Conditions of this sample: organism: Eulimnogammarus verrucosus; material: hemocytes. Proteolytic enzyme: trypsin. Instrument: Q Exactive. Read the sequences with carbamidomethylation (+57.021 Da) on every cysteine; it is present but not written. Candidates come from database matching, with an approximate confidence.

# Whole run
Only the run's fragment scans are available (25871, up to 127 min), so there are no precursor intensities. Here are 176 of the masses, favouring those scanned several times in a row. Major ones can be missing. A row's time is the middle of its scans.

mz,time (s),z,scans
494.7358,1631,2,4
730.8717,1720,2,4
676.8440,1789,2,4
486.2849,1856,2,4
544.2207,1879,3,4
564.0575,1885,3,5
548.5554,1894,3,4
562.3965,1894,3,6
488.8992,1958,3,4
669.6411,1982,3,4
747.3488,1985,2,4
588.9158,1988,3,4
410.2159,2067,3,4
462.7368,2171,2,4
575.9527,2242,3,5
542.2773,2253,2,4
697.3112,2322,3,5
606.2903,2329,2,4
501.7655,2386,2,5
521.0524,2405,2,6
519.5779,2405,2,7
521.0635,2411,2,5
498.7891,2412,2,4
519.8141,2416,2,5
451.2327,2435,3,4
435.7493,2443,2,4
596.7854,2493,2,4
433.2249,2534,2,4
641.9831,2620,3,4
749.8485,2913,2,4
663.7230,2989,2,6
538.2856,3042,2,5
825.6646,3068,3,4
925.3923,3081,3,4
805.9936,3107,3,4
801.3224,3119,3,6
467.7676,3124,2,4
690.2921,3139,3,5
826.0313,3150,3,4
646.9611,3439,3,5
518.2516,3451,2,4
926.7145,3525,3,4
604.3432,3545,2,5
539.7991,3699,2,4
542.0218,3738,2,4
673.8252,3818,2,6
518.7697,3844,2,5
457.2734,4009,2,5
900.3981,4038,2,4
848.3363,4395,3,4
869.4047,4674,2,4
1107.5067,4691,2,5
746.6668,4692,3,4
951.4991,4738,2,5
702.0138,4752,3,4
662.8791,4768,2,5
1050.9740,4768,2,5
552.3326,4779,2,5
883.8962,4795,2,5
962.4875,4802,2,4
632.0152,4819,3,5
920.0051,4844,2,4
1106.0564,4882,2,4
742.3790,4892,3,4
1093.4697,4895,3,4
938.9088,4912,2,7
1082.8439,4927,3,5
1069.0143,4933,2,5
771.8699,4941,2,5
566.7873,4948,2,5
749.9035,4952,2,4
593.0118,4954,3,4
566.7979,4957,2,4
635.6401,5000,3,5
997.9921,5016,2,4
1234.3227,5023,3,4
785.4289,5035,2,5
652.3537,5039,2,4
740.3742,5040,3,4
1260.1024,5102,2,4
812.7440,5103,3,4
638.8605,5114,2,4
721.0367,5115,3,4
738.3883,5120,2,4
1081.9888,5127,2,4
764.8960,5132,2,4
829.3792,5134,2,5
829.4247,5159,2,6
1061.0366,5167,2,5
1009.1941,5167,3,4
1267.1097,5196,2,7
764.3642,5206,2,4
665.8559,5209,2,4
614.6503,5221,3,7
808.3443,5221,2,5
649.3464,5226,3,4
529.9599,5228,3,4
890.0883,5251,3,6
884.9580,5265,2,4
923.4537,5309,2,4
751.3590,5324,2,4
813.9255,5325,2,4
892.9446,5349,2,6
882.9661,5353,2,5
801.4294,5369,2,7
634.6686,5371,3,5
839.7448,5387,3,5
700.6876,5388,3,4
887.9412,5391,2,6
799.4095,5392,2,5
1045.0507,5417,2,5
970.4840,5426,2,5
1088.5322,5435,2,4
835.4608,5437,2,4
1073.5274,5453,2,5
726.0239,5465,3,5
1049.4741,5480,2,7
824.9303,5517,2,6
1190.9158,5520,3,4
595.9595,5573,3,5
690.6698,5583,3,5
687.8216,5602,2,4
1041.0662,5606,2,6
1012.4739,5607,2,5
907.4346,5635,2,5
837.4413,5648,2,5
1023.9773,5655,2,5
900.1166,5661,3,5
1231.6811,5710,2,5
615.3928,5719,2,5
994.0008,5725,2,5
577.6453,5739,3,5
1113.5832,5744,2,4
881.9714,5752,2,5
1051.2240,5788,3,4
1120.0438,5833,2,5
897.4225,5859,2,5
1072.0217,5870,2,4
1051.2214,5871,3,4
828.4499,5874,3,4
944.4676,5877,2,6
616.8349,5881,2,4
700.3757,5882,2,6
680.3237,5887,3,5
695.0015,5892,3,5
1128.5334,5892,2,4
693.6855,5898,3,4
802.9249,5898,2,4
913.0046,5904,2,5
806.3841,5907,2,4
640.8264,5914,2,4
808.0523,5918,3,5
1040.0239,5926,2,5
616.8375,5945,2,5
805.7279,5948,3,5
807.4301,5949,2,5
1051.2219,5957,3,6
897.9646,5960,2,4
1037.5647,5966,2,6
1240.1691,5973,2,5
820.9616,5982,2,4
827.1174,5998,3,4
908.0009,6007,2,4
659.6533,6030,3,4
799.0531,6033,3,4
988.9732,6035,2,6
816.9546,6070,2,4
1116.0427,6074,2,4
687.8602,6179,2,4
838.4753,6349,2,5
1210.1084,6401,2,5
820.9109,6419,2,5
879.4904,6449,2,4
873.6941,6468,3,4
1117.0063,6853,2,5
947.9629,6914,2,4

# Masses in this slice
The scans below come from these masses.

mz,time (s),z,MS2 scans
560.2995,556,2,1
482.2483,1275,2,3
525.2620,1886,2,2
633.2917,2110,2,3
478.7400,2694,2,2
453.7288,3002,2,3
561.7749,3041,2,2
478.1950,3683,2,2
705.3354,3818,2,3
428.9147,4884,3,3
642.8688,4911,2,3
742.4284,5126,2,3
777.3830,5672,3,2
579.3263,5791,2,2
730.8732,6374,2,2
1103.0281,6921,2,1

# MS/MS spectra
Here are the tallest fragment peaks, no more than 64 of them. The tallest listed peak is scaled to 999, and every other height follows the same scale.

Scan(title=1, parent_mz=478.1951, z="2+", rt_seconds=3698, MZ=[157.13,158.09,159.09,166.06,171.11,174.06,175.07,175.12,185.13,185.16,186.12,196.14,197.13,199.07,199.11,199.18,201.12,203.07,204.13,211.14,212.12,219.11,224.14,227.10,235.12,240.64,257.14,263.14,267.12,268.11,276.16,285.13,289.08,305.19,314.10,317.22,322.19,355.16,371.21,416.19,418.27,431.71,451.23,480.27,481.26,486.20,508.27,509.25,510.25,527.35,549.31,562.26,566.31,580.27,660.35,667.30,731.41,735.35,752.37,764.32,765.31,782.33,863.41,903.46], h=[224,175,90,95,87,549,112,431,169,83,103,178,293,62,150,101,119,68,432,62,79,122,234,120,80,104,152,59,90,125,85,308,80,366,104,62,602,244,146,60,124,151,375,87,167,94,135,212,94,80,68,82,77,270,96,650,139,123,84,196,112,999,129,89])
Matched peaks: y1 at 175.12, y2 at 322.19, y3 at 451.23, y4 at 580.27, y5 at 667.30, y6 at 782.33, b1 at 174.06, b2 at 289.08, y1-NH3 at 158.09, y4-H2O at 562.26, y6-H2O at 764.32
Sequence: (+42.01)-MDSEEFR
How sure: secure, 99%

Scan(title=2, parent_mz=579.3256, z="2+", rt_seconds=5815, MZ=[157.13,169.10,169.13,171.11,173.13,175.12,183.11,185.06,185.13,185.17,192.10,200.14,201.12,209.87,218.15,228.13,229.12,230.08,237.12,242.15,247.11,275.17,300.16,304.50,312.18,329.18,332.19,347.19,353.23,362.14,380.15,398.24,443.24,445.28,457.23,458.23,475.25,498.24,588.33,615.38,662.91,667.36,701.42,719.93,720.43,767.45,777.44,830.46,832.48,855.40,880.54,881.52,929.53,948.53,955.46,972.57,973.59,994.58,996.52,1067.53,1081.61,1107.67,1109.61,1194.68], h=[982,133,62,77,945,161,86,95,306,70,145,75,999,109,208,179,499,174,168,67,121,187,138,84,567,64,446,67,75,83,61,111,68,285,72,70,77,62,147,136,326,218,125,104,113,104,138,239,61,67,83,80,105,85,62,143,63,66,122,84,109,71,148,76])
Matched peaks: y2 at 218.15, y3 at 347.19, y4 at 475.25, y5 at 588.33, y6 at 701.42, y7 at 830.46, y8 at 929.53, b2 at 229.12, b4 at 457.23, y2-H2O at 200.14, y3-H2O at 329.18, y4-NH3 at 458.23, a2 at 201.12
Sequence: DLVELLQEAK
How sure: secure, 99%

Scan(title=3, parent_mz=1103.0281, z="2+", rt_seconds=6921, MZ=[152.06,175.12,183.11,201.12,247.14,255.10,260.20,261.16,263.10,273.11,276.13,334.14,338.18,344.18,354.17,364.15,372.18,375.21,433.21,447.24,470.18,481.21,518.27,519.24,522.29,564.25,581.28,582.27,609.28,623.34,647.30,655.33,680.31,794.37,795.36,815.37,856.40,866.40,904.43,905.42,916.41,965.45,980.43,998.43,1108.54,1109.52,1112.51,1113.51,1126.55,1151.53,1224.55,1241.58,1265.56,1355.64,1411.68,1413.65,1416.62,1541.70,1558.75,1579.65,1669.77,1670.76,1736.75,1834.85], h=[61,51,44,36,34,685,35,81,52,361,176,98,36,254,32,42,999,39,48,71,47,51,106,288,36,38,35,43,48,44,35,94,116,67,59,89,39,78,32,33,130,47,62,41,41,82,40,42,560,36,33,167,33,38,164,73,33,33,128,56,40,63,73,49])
Matched peaks: y2 at 261.16, y3 at 447.24, y4 at 518.27, y5 at 655.33, y6 at 815.37, y7 at 916.41, y9 at 1126.55, y12 at 1411.68, y13 at 1558.75, b2 at 273.11, b3 at 372.18, b4 at 519.24, b5 at 647.30, b6 at 794.37, y9-H2O at 1108.54, y9-NH3 at 1109.52, b2-H2O at 255.10, b3-H2O at 354.17, b14-H2O at 1669.77, b14-NH3 at 1670.76, a3 at 344.18, int(VF) at 247.14, int(FQ) at 276.13, int(FGVE) at 433.21, int(TCHA) at 470.18, int(PITCH) at 609.28
Sequence: (+42.01)-TEVFQFGVEPITCHAWNK
How sure: secure, 98%

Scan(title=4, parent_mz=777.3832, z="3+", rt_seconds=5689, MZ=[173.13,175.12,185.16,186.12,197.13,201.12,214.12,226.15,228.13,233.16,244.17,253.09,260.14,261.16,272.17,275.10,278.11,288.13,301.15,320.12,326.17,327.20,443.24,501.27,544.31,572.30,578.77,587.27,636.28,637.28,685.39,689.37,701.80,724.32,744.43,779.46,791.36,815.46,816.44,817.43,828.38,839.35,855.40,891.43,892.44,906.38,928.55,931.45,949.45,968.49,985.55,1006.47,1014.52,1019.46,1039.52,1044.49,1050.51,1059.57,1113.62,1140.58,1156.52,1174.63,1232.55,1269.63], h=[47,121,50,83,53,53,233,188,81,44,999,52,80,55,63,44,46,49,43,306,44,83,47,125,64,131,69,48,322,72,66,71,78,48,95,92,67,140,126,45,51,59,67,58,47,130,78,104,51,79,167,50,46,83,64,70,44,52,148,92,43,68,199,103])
Matched peaks: y2 at 244.17, y5 at 544.31, y7 at 744.43, y8 at 815.46, y9 at 928.55, y10 at 1059.57, y11 at 1174.63, b3 at 320.12, b7 at 791.36, b8 at 906.38, b9 at 1019.46, b10 at 1156.52, b10^2+ at 578.77, b11^2+ at 636.28, b12^2+ at 701.80, y2-H2O at 226.15, b15-H2O^2+ at 828.38, int(SL-CO) at 173.13, int(GK) at 186.12, int(SL) at 201.12, int(FI-CO) at 233.16, int(HD) at 253.09, int(FI) at 261.16, int(GKD) at 301.15
Sequence: DGFIDKDDLHDMLASLGKDPK
How sure: secure, 99%

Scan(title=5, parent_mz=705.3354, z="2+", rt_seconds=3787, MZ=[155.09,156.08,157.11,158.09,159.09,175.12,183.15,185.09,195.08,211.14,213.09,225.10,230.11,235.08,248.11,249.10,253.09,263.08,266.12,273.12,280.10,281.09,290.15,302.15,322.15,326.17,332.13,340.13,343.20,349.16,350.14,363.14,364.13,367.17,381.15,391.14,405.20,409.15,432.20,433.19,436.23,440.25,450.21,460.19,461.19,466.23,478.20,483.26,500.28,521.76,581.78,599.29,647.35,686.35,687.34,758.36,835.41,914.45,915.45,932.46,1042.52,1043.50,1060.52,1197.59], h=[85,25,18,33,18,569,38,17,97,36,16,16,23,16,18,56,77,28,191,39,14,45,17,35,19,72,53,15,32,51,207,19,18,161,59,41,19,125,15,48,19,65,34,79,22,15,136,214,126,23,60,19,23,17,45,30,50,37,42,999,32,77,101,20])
Matched peaks: y1 at 175.12, y2 at 290.15, y4 at 500.28, y5 at 647.35, y7 at 835.41, y8 at 932.46, y9 at 1060.52, y10 at 1197.59, y10^2+ at 599.29, b2 at 213.09, b3 at 350.14, b4 at 478.20, y1-H2O at 157.11, y1-NH3 at 158.09, y2-NH3 at 273.12, y4-NH3 at 483.26, y6-NH3 at 687.34, y8-H2O at 914.45, y8-NH3 at 915.45, y9-H2O at 1042.52, y9-NH3 at 1043.50, y9-H2O^2+ at 521.76, b2-H2O at 195.08, b3-H2O at 332.13, b4-H2O at 460.19, a2 at 185.09, a3 at 322.15, a4 at 450.21, int(PL-CO) at 183.15, int(PL) at 211.14, int(DH-CO) at 225.10, int(DH) at 253.09, int(HQ) at 266.12, int(GFP) at 302.15, int(PLD) at 326.17, int(DHQ) at 381.15
Sequence: PDHQPMGFPLDR
How sure: secure, 99%

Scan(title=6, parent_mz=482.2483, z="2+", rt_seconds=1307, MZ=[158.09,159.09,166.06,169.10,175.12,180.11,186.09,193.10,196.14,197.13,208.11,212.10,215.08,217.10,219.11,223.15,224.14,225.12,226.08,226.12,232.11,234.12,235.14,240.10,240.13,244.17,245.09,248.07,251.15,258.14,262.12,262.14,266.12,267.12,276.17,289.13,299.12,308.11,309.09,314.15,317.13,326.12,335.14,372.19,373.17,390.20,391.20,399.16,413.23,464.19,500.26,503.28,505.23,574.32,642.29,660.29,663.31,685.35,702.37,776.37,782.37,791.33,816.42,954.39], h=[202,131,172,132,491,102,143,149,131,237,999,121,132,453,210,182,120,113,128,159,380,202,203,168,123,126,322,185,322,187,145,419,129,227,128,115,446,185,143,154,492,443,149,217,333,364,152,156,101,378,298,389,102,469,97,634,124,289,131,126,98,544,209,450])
Matched peaks: y2 at 262.14, y3 at 390.20, y4 at 503.28, y5 at 574.32, y6 at 702.37, y7 at 816.42, b2 at 262.12, y3-H2O at 372.19, y3-NH3 at 373.17, y6-NH3 at 685.35, b2-NH3 at 245.09, a2 at 234.12, int(NQA) at 314.15
Sequence: FNQALQDK
How sure: probable, 95%

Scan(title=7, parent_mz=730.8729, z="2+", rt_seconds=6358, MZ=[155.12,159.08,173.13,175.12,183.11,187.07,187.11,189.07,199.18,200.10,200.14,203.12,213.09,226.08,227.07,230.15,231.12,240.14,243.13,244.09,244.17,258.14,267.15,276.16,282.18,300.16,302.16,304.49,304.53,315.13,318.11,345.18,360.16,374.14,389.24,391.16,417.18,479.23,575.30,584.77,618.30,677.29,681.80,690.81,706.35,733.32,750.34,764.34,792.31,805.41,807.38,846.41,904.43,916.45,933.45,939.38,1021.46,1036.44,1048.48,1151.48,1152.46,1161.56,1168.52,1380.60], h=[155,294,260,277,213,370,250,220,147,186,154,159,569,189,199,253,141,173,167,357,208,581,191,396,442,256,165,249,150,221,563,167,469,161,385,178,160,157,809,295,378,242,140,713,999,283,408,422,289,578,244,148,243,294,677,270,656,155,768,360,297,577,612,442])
Matched peaks: y1 at 175.12, y4 at 618.30, y5 at 733.32, y6 at 846.41, y7 at 933.45, y8 at 1048.48, y9 at 1161.56, b2 at 187.11, b3-H2O at 282.18
Sequence: VSILDSLDQWER
How sure: secure, 99%

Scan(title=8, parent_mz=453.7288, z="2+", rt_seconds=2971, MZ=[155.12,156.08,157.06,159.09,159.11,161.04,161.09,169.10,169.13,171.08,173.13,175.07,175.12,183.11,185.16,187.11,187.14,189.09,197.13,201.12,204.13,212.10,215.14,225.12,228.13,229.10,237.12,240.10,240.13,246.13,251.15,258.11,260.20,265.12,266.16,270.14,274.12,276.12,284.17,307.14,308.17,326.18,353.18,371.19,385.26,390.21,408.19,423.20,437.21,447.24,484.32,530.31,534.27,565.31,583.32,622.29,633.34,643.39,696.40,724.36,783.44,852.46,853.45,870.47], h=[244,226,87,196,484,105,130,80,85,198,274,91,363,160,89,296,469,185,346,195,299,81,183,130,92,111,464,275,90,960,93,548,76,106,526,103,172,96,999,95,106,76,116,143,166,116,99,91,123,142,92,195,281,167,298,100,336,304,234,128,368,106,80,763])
Matched peaks: y2 at 204.13, y3 at 390.21, y4 at 447.24, y5 at 534.27, y6 at 633.34, b2 at 274.12, y2-NH3 at 187.11, a2 at 246.13, imm W at 159.09
Sequence: CIVSGWGK
How sure: uncertain, 50%
Also possible: CLVSGWGK - uncertain, 50%
The I/L forms fit the peaks equally well.

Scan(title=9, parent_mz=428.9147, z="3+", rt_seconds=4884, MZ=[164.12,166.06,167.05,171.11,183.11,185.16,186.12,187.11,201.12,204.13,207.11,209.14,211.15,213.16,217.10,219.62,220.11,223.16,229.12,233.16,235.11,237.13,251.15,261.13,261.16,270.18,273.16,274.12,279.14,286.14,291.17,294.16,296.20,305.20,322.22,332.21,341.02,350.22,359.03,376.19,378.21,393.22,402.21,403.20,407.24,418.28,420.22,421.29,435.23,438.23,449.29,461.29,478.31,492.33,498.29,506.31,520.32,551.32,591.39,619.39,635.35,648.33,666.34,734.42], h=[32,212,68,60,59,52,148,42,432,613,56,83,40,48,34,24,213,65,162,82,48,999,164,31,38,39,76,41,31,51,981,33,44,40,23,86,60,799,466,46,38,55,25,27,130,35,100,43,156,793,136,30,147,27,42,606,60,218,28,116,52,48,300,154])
Matched peaks: y2 at 204.13, y3 at 291.17, y4 at 438.23, y4^2+ at 219.62, y5 at 551.32, y6 at 666.34, b2 at 237.13, b3 at 350.22, b4 at 449.29, b5 at 506.31, b6 at 619.39, b7 at 734.42, y2-H2O at 186.12, y2-NH3 at 187.11, y3-H2O at 273.16, y4-H2O at 420.22, y6-H2O at 648.33, b3-H2O at 332.21, a2 at 209.14, a3 at 322.22, a4 at 421.29, a5 at 478.31, a6 at 591.39, int(GI) at 171.11, int(LV-CO) at 185.16, int(ID-CO) at 201.12, int(FS-CO) at 207.11, int(LV) at 213.16, int(FS-H2O) at 217.10, int(HL-CO) at 223.16, int(ID) at 229.12, int(LF-CO) at 233.16, int(FS) at 235.11, int(HL) at 251.15, int(LF) at 261.16, int(LVG) at 270.18, int(GID) at 286.14, int(DLF) at 376.19, int(HLVG) at 407.24
Sequence: VHLVGIDLFSGK
How sure: secure, 99%

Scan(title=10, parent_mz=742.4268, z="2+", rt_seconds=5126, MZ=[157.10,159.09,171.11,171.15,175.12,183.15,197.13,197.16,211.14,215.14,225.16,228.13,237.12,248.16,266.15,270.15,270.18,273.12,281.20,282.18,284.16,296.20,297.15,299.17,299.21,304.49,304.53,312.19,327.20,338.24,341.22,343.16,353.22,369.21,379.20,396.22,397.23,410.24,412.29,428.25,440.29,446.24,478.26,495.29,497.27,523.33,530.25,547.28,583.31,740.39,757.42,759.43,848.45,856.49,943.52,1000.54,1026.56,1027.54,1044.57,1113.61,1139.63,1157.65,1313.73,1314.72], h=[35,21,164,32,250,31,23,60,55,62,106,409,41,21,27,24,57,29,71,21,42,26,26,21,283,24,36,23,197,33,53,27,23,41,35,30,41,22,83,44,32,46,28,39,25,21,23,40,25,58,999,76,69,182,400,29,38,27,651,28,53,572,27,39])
Matched peaks: y1 at 175.12, y4 at 446.24, y5 at 547.28, y7 at 757.42, y8 at 856.49, y9 at 943.52, y10 at 1044.57, y11 at 1157.65, y13 at 1313.73, b2 at 171.11, b3 at 228.13, b4 at 327.20, b5 at 440.29, y2-NH3 at 273.12, y7-NH3 at 740.39, y10-H2O at 1026.56, y10-NH3 at 1027.54, b6-H2O at 523.33, a4 at 299.21, a5 at 412.29, int(GV) at 157.10, int(PL-CO) at 183.15, int(VP) at 197.13, int(PL) at 211.14, int(LT) at 215.14, int(SVP-H2O) at 266.15, int(LGV) at 270.18, int(SVP) at 284.16, int(PLTG) at 369.21, int(PLTGVD) at 583.31
Sequence: GLGVLTSVPLTGVDR
How sure: secure, 99%

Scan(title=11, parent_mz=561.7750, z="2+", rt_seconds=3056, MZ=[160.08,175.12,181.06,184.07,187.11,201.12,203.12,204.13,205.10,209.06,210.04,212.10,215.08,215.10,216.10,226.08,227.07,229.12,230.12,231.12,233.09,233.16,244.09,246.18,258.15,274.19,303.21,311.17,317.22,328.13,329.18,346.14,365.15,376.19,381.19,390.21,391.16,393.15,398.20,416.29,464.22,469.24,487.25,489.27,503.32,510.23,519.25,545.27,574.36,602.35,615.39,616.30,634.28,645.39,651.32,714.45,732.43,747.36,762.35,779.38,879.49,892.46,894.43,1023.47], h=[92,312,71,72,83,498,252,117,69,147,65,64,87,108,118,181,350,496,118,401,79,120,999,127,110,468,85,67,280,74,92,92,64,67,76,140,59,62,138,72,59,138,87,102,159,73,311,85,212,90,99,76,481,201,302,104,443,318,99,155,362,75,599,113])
Matched peaks: y1 at 175.12, y3 at 390.21, y4 at 519.25, y5 at 634.28, y6 at 747.36, y7 at 894.43, y8 at 1023.47, b2 at 229.12, b3 at 376.19, b4 at 489.27, a2 at 201.12
Sequence: VEFLDESQR
How sure: secure, 99%

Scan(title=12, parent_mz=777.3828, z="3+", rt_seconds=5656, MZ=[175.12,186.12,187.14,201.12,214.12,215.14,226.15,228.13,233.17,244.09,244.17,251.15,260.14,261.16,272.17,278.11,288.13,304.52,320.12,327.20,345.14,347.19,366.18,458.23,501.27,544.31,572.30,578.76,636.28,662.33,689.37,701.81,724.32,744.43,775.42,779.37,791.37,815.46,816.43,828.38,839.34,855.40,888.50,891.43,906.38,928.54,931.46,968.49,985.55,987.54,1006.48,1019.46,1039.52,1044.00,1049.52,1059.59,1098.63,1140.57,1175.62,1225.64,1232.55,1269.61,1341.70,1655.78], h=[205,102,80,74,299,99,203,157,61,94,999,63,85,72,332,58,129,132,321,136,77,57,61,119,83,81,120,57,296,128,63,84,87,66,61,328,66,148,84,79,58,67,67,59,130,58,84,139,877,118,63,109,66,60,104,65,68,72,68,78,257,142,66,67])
The same precursor as scan 4. The peaks in common include scan 4's b11^2+, b12^2+, y2, y5, y7, y8, y9 and y10.
Matched peaks: y2 at 244.17, y5 at 544.31, y7 at 744.43, y8 at 815.46, y9 at 928.54, y10 at 1059.59, b3 at 320.12, b7 at 791.37, b8 at 906.38, b9 at 1019.46, b10^2+ at 578.76, b11^2+ at 636.28, b12^2+ at 701.81, b19^2+ at 1044.00, y2-H2O at 226.15, b15-H2O^2+ at 828.38, int(DLH) at 366.18
Sequence: DGFIDKDDLHDMLASLGKDPK
How sure: secure, 99%

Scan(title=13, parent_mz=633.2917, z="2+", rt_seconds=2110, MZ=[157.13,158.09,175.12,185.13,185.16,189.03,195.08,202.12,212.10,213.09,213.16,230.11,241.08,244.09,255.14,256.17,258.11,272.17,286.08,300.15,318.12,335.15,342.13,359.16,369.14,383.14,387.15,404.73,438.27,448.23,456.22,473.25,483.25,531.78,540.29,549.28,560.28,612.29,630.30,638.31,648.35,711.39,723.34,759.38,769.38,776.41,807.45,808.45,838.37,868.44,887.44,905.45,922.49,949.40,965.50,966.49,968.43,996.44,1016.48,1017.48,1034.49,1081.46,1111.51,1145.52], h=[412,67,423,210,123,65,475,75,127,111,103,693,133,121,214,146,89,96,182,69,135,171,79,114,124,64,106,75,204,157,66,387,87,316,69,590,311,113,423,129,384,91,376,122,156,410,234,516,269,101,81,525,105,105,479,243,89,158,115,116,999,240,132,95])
Matched peaks: y1 at 175.12, y4 at 473.25, y5 at 560.28, y6 at 723.34, y7 at 838.37, y9 at 1081.46, b2 at 185.13, b3 at 300.15, y1-NH3 at 158.09, y4-NH3 at 456.22, y8-NH3 at 949.40, a2 at 157.13
Sequence: ALDQDYSPSNR
How sure: secure, 99%

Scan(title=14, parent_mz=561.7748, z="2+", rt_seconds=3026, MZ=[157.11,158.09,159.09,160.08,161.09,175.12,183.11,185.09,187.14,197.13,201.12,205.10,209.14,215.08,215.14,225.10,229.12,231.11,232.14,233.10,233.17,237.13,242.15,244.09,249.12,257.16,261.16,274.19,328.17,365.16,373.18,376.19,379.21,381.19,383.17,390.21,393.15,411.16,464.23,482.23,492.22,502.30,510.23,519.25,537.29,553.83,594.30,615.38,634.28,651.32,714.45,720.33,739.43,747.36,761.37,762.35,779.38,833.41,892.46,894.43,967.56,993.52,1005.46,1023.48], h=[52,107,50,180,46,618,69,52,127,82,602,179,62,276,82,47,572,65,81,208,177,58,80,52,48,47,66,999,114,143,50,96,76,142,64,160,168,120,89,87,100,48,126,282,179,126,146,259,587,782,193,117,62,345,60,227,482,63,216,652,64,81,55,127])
Same precursor as scan 11. The peaks in common include that scan's b3, y1, y3, y4, y5, y6, y7 and y8.
Matched peaks: y1 at 175.12, y3 at 390.21, y4 at 519.25, y5 at 634.28, y6 at 747.36, y7 at 894.43, y8 at 1023.48, b2 at 229.12, b3 at 376.19, y1-H2O at 157.11, y1-NH3 at 158.09, y3-NH3 at 373.18, y8-H2O at 1005.46, a2 at 201.12
Sequence: VEFLDESQR
How sure: secure, 99%

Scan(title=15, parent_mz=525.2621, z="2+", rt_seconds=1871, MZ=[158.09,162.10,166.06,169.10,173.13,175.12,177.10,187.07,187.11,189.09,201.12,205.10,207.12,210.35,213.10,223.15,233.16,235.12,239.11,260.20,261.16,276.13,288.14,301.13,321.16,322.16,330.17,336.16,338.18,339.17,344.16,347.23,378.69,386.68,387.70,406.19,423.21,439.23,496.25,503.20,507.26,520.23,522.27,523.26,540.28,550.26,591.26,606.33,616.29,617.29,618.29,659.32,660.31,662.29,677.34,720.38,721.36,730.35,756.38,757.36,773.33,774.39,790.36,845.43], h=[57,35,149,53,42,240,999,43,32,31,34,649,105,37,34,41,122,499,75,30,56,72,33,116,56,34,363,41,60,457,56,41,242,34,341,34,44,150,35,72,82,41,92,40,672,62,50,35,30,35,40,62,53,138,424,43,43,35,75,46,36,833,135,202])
Matched peaks: y1 at 175.12, y2 at 338.18, y3 at 439.23, y4 at 540.28, y5 at 677.34, y5^2+ at 339.17, y6 at 774.39, y6^2+ at 387.70, y7 at 845.43, y7^2+ at 423.21, b2 at 205.10, b3 at 276.13, y1-NH3 at 158.09, y2-NH3 at 321.16, y4-H2O at 522.27, y5-H2O at 659.32, y5-NH3 at 660.31, y5-H2O^2+ at 330.17, y6-H2O at 756.38, y6-NH3 at 757.36, y6-H2O^2+ at 378.69, a2 at 177.10, int(AP) at 169.10, int(PH-CO) at 207.12, int(PH) at 235.12, int(HT) at 239.11, int(PHT) at 336.16
Sequence: GFAPHTTYR
How sure: secure, 99%

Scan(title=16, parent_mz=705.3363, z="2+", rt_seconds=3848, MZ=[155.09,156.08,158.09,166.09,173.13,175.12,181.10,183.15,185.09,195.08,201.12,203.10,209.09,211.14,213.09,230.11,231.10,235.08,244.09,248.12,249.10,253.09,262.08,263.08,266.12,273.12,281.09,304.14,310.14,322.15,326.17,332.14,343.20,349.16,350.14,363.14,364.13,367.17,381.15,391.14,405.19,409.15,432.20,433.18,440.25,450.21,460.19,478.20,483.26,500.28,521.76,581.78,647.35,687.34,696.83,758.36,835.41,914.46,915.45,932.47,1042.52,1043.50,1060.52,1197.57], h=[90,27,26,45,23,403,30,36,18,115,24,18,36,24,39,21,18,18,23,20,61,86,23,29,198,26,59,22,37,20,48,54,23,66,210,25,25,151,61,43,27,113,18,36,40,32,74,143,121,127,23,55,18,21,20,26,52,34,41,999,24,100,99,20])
Same precursor as scan 5. Shared peaks include that scan's b4, y1, y4, y5, y7, y8, y9 and y10.
Matched peaks: y1 at 175.12, y4 at 500.28, y5 at 647.35, y7 at 835.41, y8 at 932.47, y9 at 1060.52, y10 at 1197.57, b2 at 213.09, b3 at 350.14, b4 at 478.20, y1-NH3 at 158.09, y2-NH3 at 273.12, y4-NH3 at 483.26, y6-NH3 at 687.34, y8-H2O at 914.46, y8-NH3 at 915.45, y9-H2O at 1042.52, y9-NH3 at 1043.50, y9-H2O^2+ at 521.76, b2-H2O at 195.08, b3-H2O at 332.14, b4-H2O at 460.19, a2 at 185.09, a3 at 322.15, a4 at 450.21, precursor-NH3^2+ at 696.83, int(PL-CO) at 183.15, int(PL) at 211.14, int(DH) at 253.09, int(HQ) at 266.12, int(PLD) at 326.17, int(DHQ) at 381.15
Sequence: PDHQPMGFPLDR
How sure: secure, 99%

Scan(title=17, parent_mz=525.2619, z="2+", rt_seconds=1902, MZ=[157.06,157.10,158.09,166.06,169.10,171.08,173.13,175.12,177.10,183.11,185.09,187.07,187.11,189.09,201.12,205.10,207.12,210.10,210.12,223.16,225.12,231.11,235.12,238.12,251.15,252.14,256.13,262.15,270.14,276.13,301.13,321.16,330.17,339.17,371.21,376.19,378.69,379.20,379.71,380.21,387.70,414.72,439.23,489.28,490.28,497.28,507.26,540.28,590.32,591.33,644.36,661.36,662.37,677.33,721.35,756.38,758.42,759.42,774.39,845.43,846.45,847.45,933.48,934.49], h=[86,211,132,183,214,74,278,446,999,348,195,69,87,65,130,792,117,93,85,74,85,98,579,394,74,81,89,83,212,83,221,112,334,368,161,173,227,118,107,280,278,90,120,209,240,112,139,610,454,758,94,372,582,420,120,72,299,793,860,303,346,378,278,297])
The same precursor as scan 15. The peaks in common include that scan's y1, y3, y4, y5, y5^2+, y6, y6^2+ and y7.
Matched peaks: y1 at 175.12, y3 at 439.23, y4 at 540.28, y5 at 677.33, y5^2+ at 339.17, y6 at 774.39, y6^2+ at 387.70, y7 at 845.43, b2 at 205.10, b3 at 276.13, y1-NH3 at 158.09, y2-NH3 at 321.16, y5-H2O^2+ at 330.17, y6-H2O at 756.38, y6-H2O^2+ at 378.69, a2 at 177.10
Sequence: GFAPHTTYR
How sure: secure, 99%

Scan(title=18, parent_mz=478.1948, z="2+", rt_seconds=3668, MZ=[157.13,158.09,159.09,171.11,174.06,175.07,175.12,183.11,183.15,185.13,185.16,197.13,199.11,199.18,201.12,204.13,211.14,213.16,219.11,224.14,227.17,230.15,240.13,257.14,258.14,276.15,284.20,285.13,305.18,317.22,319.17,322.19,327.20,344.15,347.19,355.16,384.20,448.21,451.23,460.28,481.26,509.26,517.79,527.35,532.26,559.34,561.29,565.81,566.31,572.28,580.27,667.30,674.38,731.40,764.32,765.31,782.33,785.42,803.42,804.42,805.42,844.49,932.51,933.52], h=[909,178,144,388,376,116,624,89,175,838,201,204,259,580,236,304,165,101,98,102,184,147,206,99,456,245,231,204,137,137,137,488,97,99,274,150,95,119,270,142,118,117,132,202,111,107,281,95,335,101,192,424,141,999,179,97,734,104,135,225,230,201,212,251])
The same precursor as scan 1. The peaks in common include scan 1's b1, y1, y2, y3, y4, y5 and y6.
Matched peaks: y1 at 175.12, y2 at 322.19, y3 at 451.23, y4 at 580.27, y5 at 667.30, y6 at 782.33, b1 at 174.06, y1-NH3 at 158.09, y6-H2O at 764.32
Sequence: (+42.01)-MDSEEFR
How sure: secure, 99%

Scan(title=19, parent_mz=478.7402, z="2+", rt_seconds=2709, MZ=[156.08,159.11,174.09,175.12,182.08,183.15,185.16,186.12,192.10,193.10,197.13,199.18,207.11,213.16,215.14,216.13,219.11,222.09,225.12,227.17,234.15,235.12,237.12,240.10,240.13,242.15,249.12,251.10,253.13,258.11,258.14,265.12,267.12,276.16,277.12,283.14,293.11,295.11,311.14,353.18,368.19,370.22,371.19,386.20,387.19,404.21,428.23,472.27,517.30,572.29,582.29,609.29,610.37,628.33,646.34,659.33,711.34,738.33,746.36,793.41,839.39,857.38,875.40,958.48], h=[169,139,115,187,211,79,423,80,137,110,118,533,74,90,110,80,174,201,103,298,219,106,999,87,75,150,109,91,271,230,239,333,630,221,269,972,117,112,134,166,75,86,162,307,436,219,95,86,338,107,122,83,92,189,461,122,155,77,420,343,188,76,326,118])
Matched peaks: y2 at 276.16, y3 at 404.21, y4 at 517.30, y5 at 646.34, y6 at 793.41, b2 at 311.14, y2-H2O at 258.14, y3-H2O at 386.20, y3-NH3 at 387.19, y5-H2O at 628.33, a2 at 283.14, int(EIQ-H2O) at 353.18, int(EIQ) at 371.19
Sequence: YFEIQEK
How sure: secure, 98%

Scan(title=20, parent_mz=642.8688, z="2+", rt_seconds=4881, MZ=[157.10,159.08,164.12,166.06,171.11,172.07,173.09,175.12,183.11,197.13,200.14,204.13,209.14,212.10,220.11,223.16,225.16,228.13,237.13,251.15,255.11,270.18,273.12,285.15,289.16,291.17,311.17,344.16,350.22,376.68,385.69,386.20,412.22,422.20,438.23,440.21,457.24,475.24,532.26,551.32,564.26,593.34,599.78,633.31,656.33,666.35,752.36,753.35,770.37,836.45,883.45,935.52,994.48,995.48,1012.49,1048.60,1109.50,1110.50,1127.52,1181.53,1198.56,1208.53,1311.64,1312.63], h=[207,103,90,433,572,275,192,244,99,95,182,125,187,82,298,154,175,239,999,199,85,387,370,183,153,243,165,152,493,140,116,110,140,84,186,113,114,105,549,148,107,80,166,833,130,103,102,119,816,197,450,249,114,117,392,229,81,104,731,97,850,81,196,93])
Same neutral mass as scan 9, in a different charge state and at about the same time. Recurring here: scan 9's b2, b3, y2, y3, y4, y5 and y6.
Matched peaks: y2 at 204.13, y3 at 291.17, y4 at 438.23, y5 at 551.32, y6 at 666.35, y8 at 836.45, y9 at 935.52, y10 at 1048.60, y11^2+ at 593.34, b2 at 237.13, b3 at 350.22, a2 at 209.14, int(LVG) at 270.18
Sequence: VHLVGIDLFSGK
How sure: secure, 99%

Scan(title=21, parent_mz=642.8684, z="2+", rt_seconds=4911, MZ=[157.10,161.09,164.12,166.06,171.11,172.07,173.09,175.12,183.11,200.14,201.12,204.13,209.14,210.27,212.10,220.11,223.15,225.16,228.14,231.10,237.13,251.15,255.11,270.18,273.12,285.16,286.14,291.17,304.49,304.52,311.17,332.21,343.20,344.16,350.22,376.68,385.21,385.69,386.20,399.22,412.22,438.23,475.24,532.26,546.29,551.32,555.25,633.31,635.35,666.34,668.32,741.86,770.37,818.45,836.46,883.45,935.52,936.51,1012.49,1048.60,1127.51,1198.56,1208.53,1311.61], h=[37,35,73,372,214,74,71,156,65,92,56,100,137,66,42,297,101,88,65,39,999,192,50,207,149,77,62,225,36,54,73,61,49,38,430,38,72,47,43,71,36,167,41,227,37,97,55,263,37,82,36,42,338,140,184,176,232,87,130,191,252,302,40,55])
The same neutral mass as scan 9, in a different charge state and at about the same time. Shared peaks include that scan's b2, b3, y2, y3, y4, y5 and y6.
Matched peaks: y2 at 204.13, y3 at 291.17, y4 at 438.23, y5 at 551.32, y6 at 666.34, y8 at 836.46, y9 at 935.52, y10 at 1048.60, b2 at 237.13, b3 at 350.22, y8-H2O at 818.45, b3-H2O at 332.21, a2 at 209.14, int(LVG) at 270.18, int(GID) at 286.14, int(VGID) at 385.21, int(GIDL) at 399.22
Sequence: VHLVGIDLFSGK
How sure: secure, 99%

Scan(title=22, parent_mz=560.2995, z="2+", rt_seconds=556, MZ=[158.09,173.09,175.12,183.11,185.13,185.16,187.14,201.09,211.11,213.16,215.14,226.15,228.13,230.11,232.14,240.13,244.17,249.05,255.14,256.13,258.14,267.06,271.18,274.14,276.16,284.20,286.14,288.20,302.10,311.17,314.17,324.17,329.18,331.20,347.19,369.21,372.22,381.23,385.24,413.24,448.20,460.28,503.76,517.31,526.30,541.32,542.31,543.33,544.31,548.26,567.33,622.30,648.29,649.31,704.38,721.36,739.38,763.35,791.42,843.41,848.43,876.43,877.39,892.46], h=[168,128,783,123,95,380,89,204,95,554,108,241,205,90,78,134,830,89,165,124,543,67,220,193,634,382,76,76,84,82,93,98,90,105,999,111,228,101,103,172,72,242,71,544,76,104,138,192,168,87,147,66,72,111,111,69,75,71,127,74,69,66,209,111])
Matched peaks: y2 at 244.17, y3 at 381.23, y5 at 567.33, y6 at 704.38, y7 at 791.42, y8 at 892.46, y9^2+ at 503.76, b2 at 228.13, b3 at 329.18, b8 at 876.43, y2-H2O at 226.15, b2-NH3 at 211.11, b3-H2O at 311.17, b6-H2O at 622.30, b7-H2O at 721.36, a8 at 848.43
Sequence: LNTSHSVHPK
How sure: secure, 99%

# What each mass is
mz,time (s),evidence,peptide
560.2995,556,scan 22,LNTSHSVHPK
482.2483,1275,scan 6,FNQALQDK
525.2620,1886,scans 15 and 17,GFAPHTTYR
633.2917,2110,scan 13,ALDQDYSPSNR
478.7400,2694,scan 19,YFEIQEK
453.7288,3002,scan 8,CIVSGWGK (I or L uncertain)
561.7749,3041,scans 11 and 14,VEFLDESQR
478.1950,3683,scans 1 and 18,(+42.01)-MDSEEFR
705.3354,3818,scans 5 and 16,PDHQPMGFPLDR
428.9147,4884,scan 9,VHLVGIDLFSGK
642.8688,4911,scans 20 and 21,VHLVGIDLFSGK
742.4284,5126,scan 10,GLGVLTSVPLTGVDR
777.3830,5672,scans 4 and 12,DGFIDKDDLHDMLASLGKDPK
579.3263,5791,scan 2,DLVELLQEAK
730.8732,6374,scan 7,VSILDSLDQWER
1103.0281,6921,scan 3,(+42.01)-TEVFQFGVEPITCHAWNK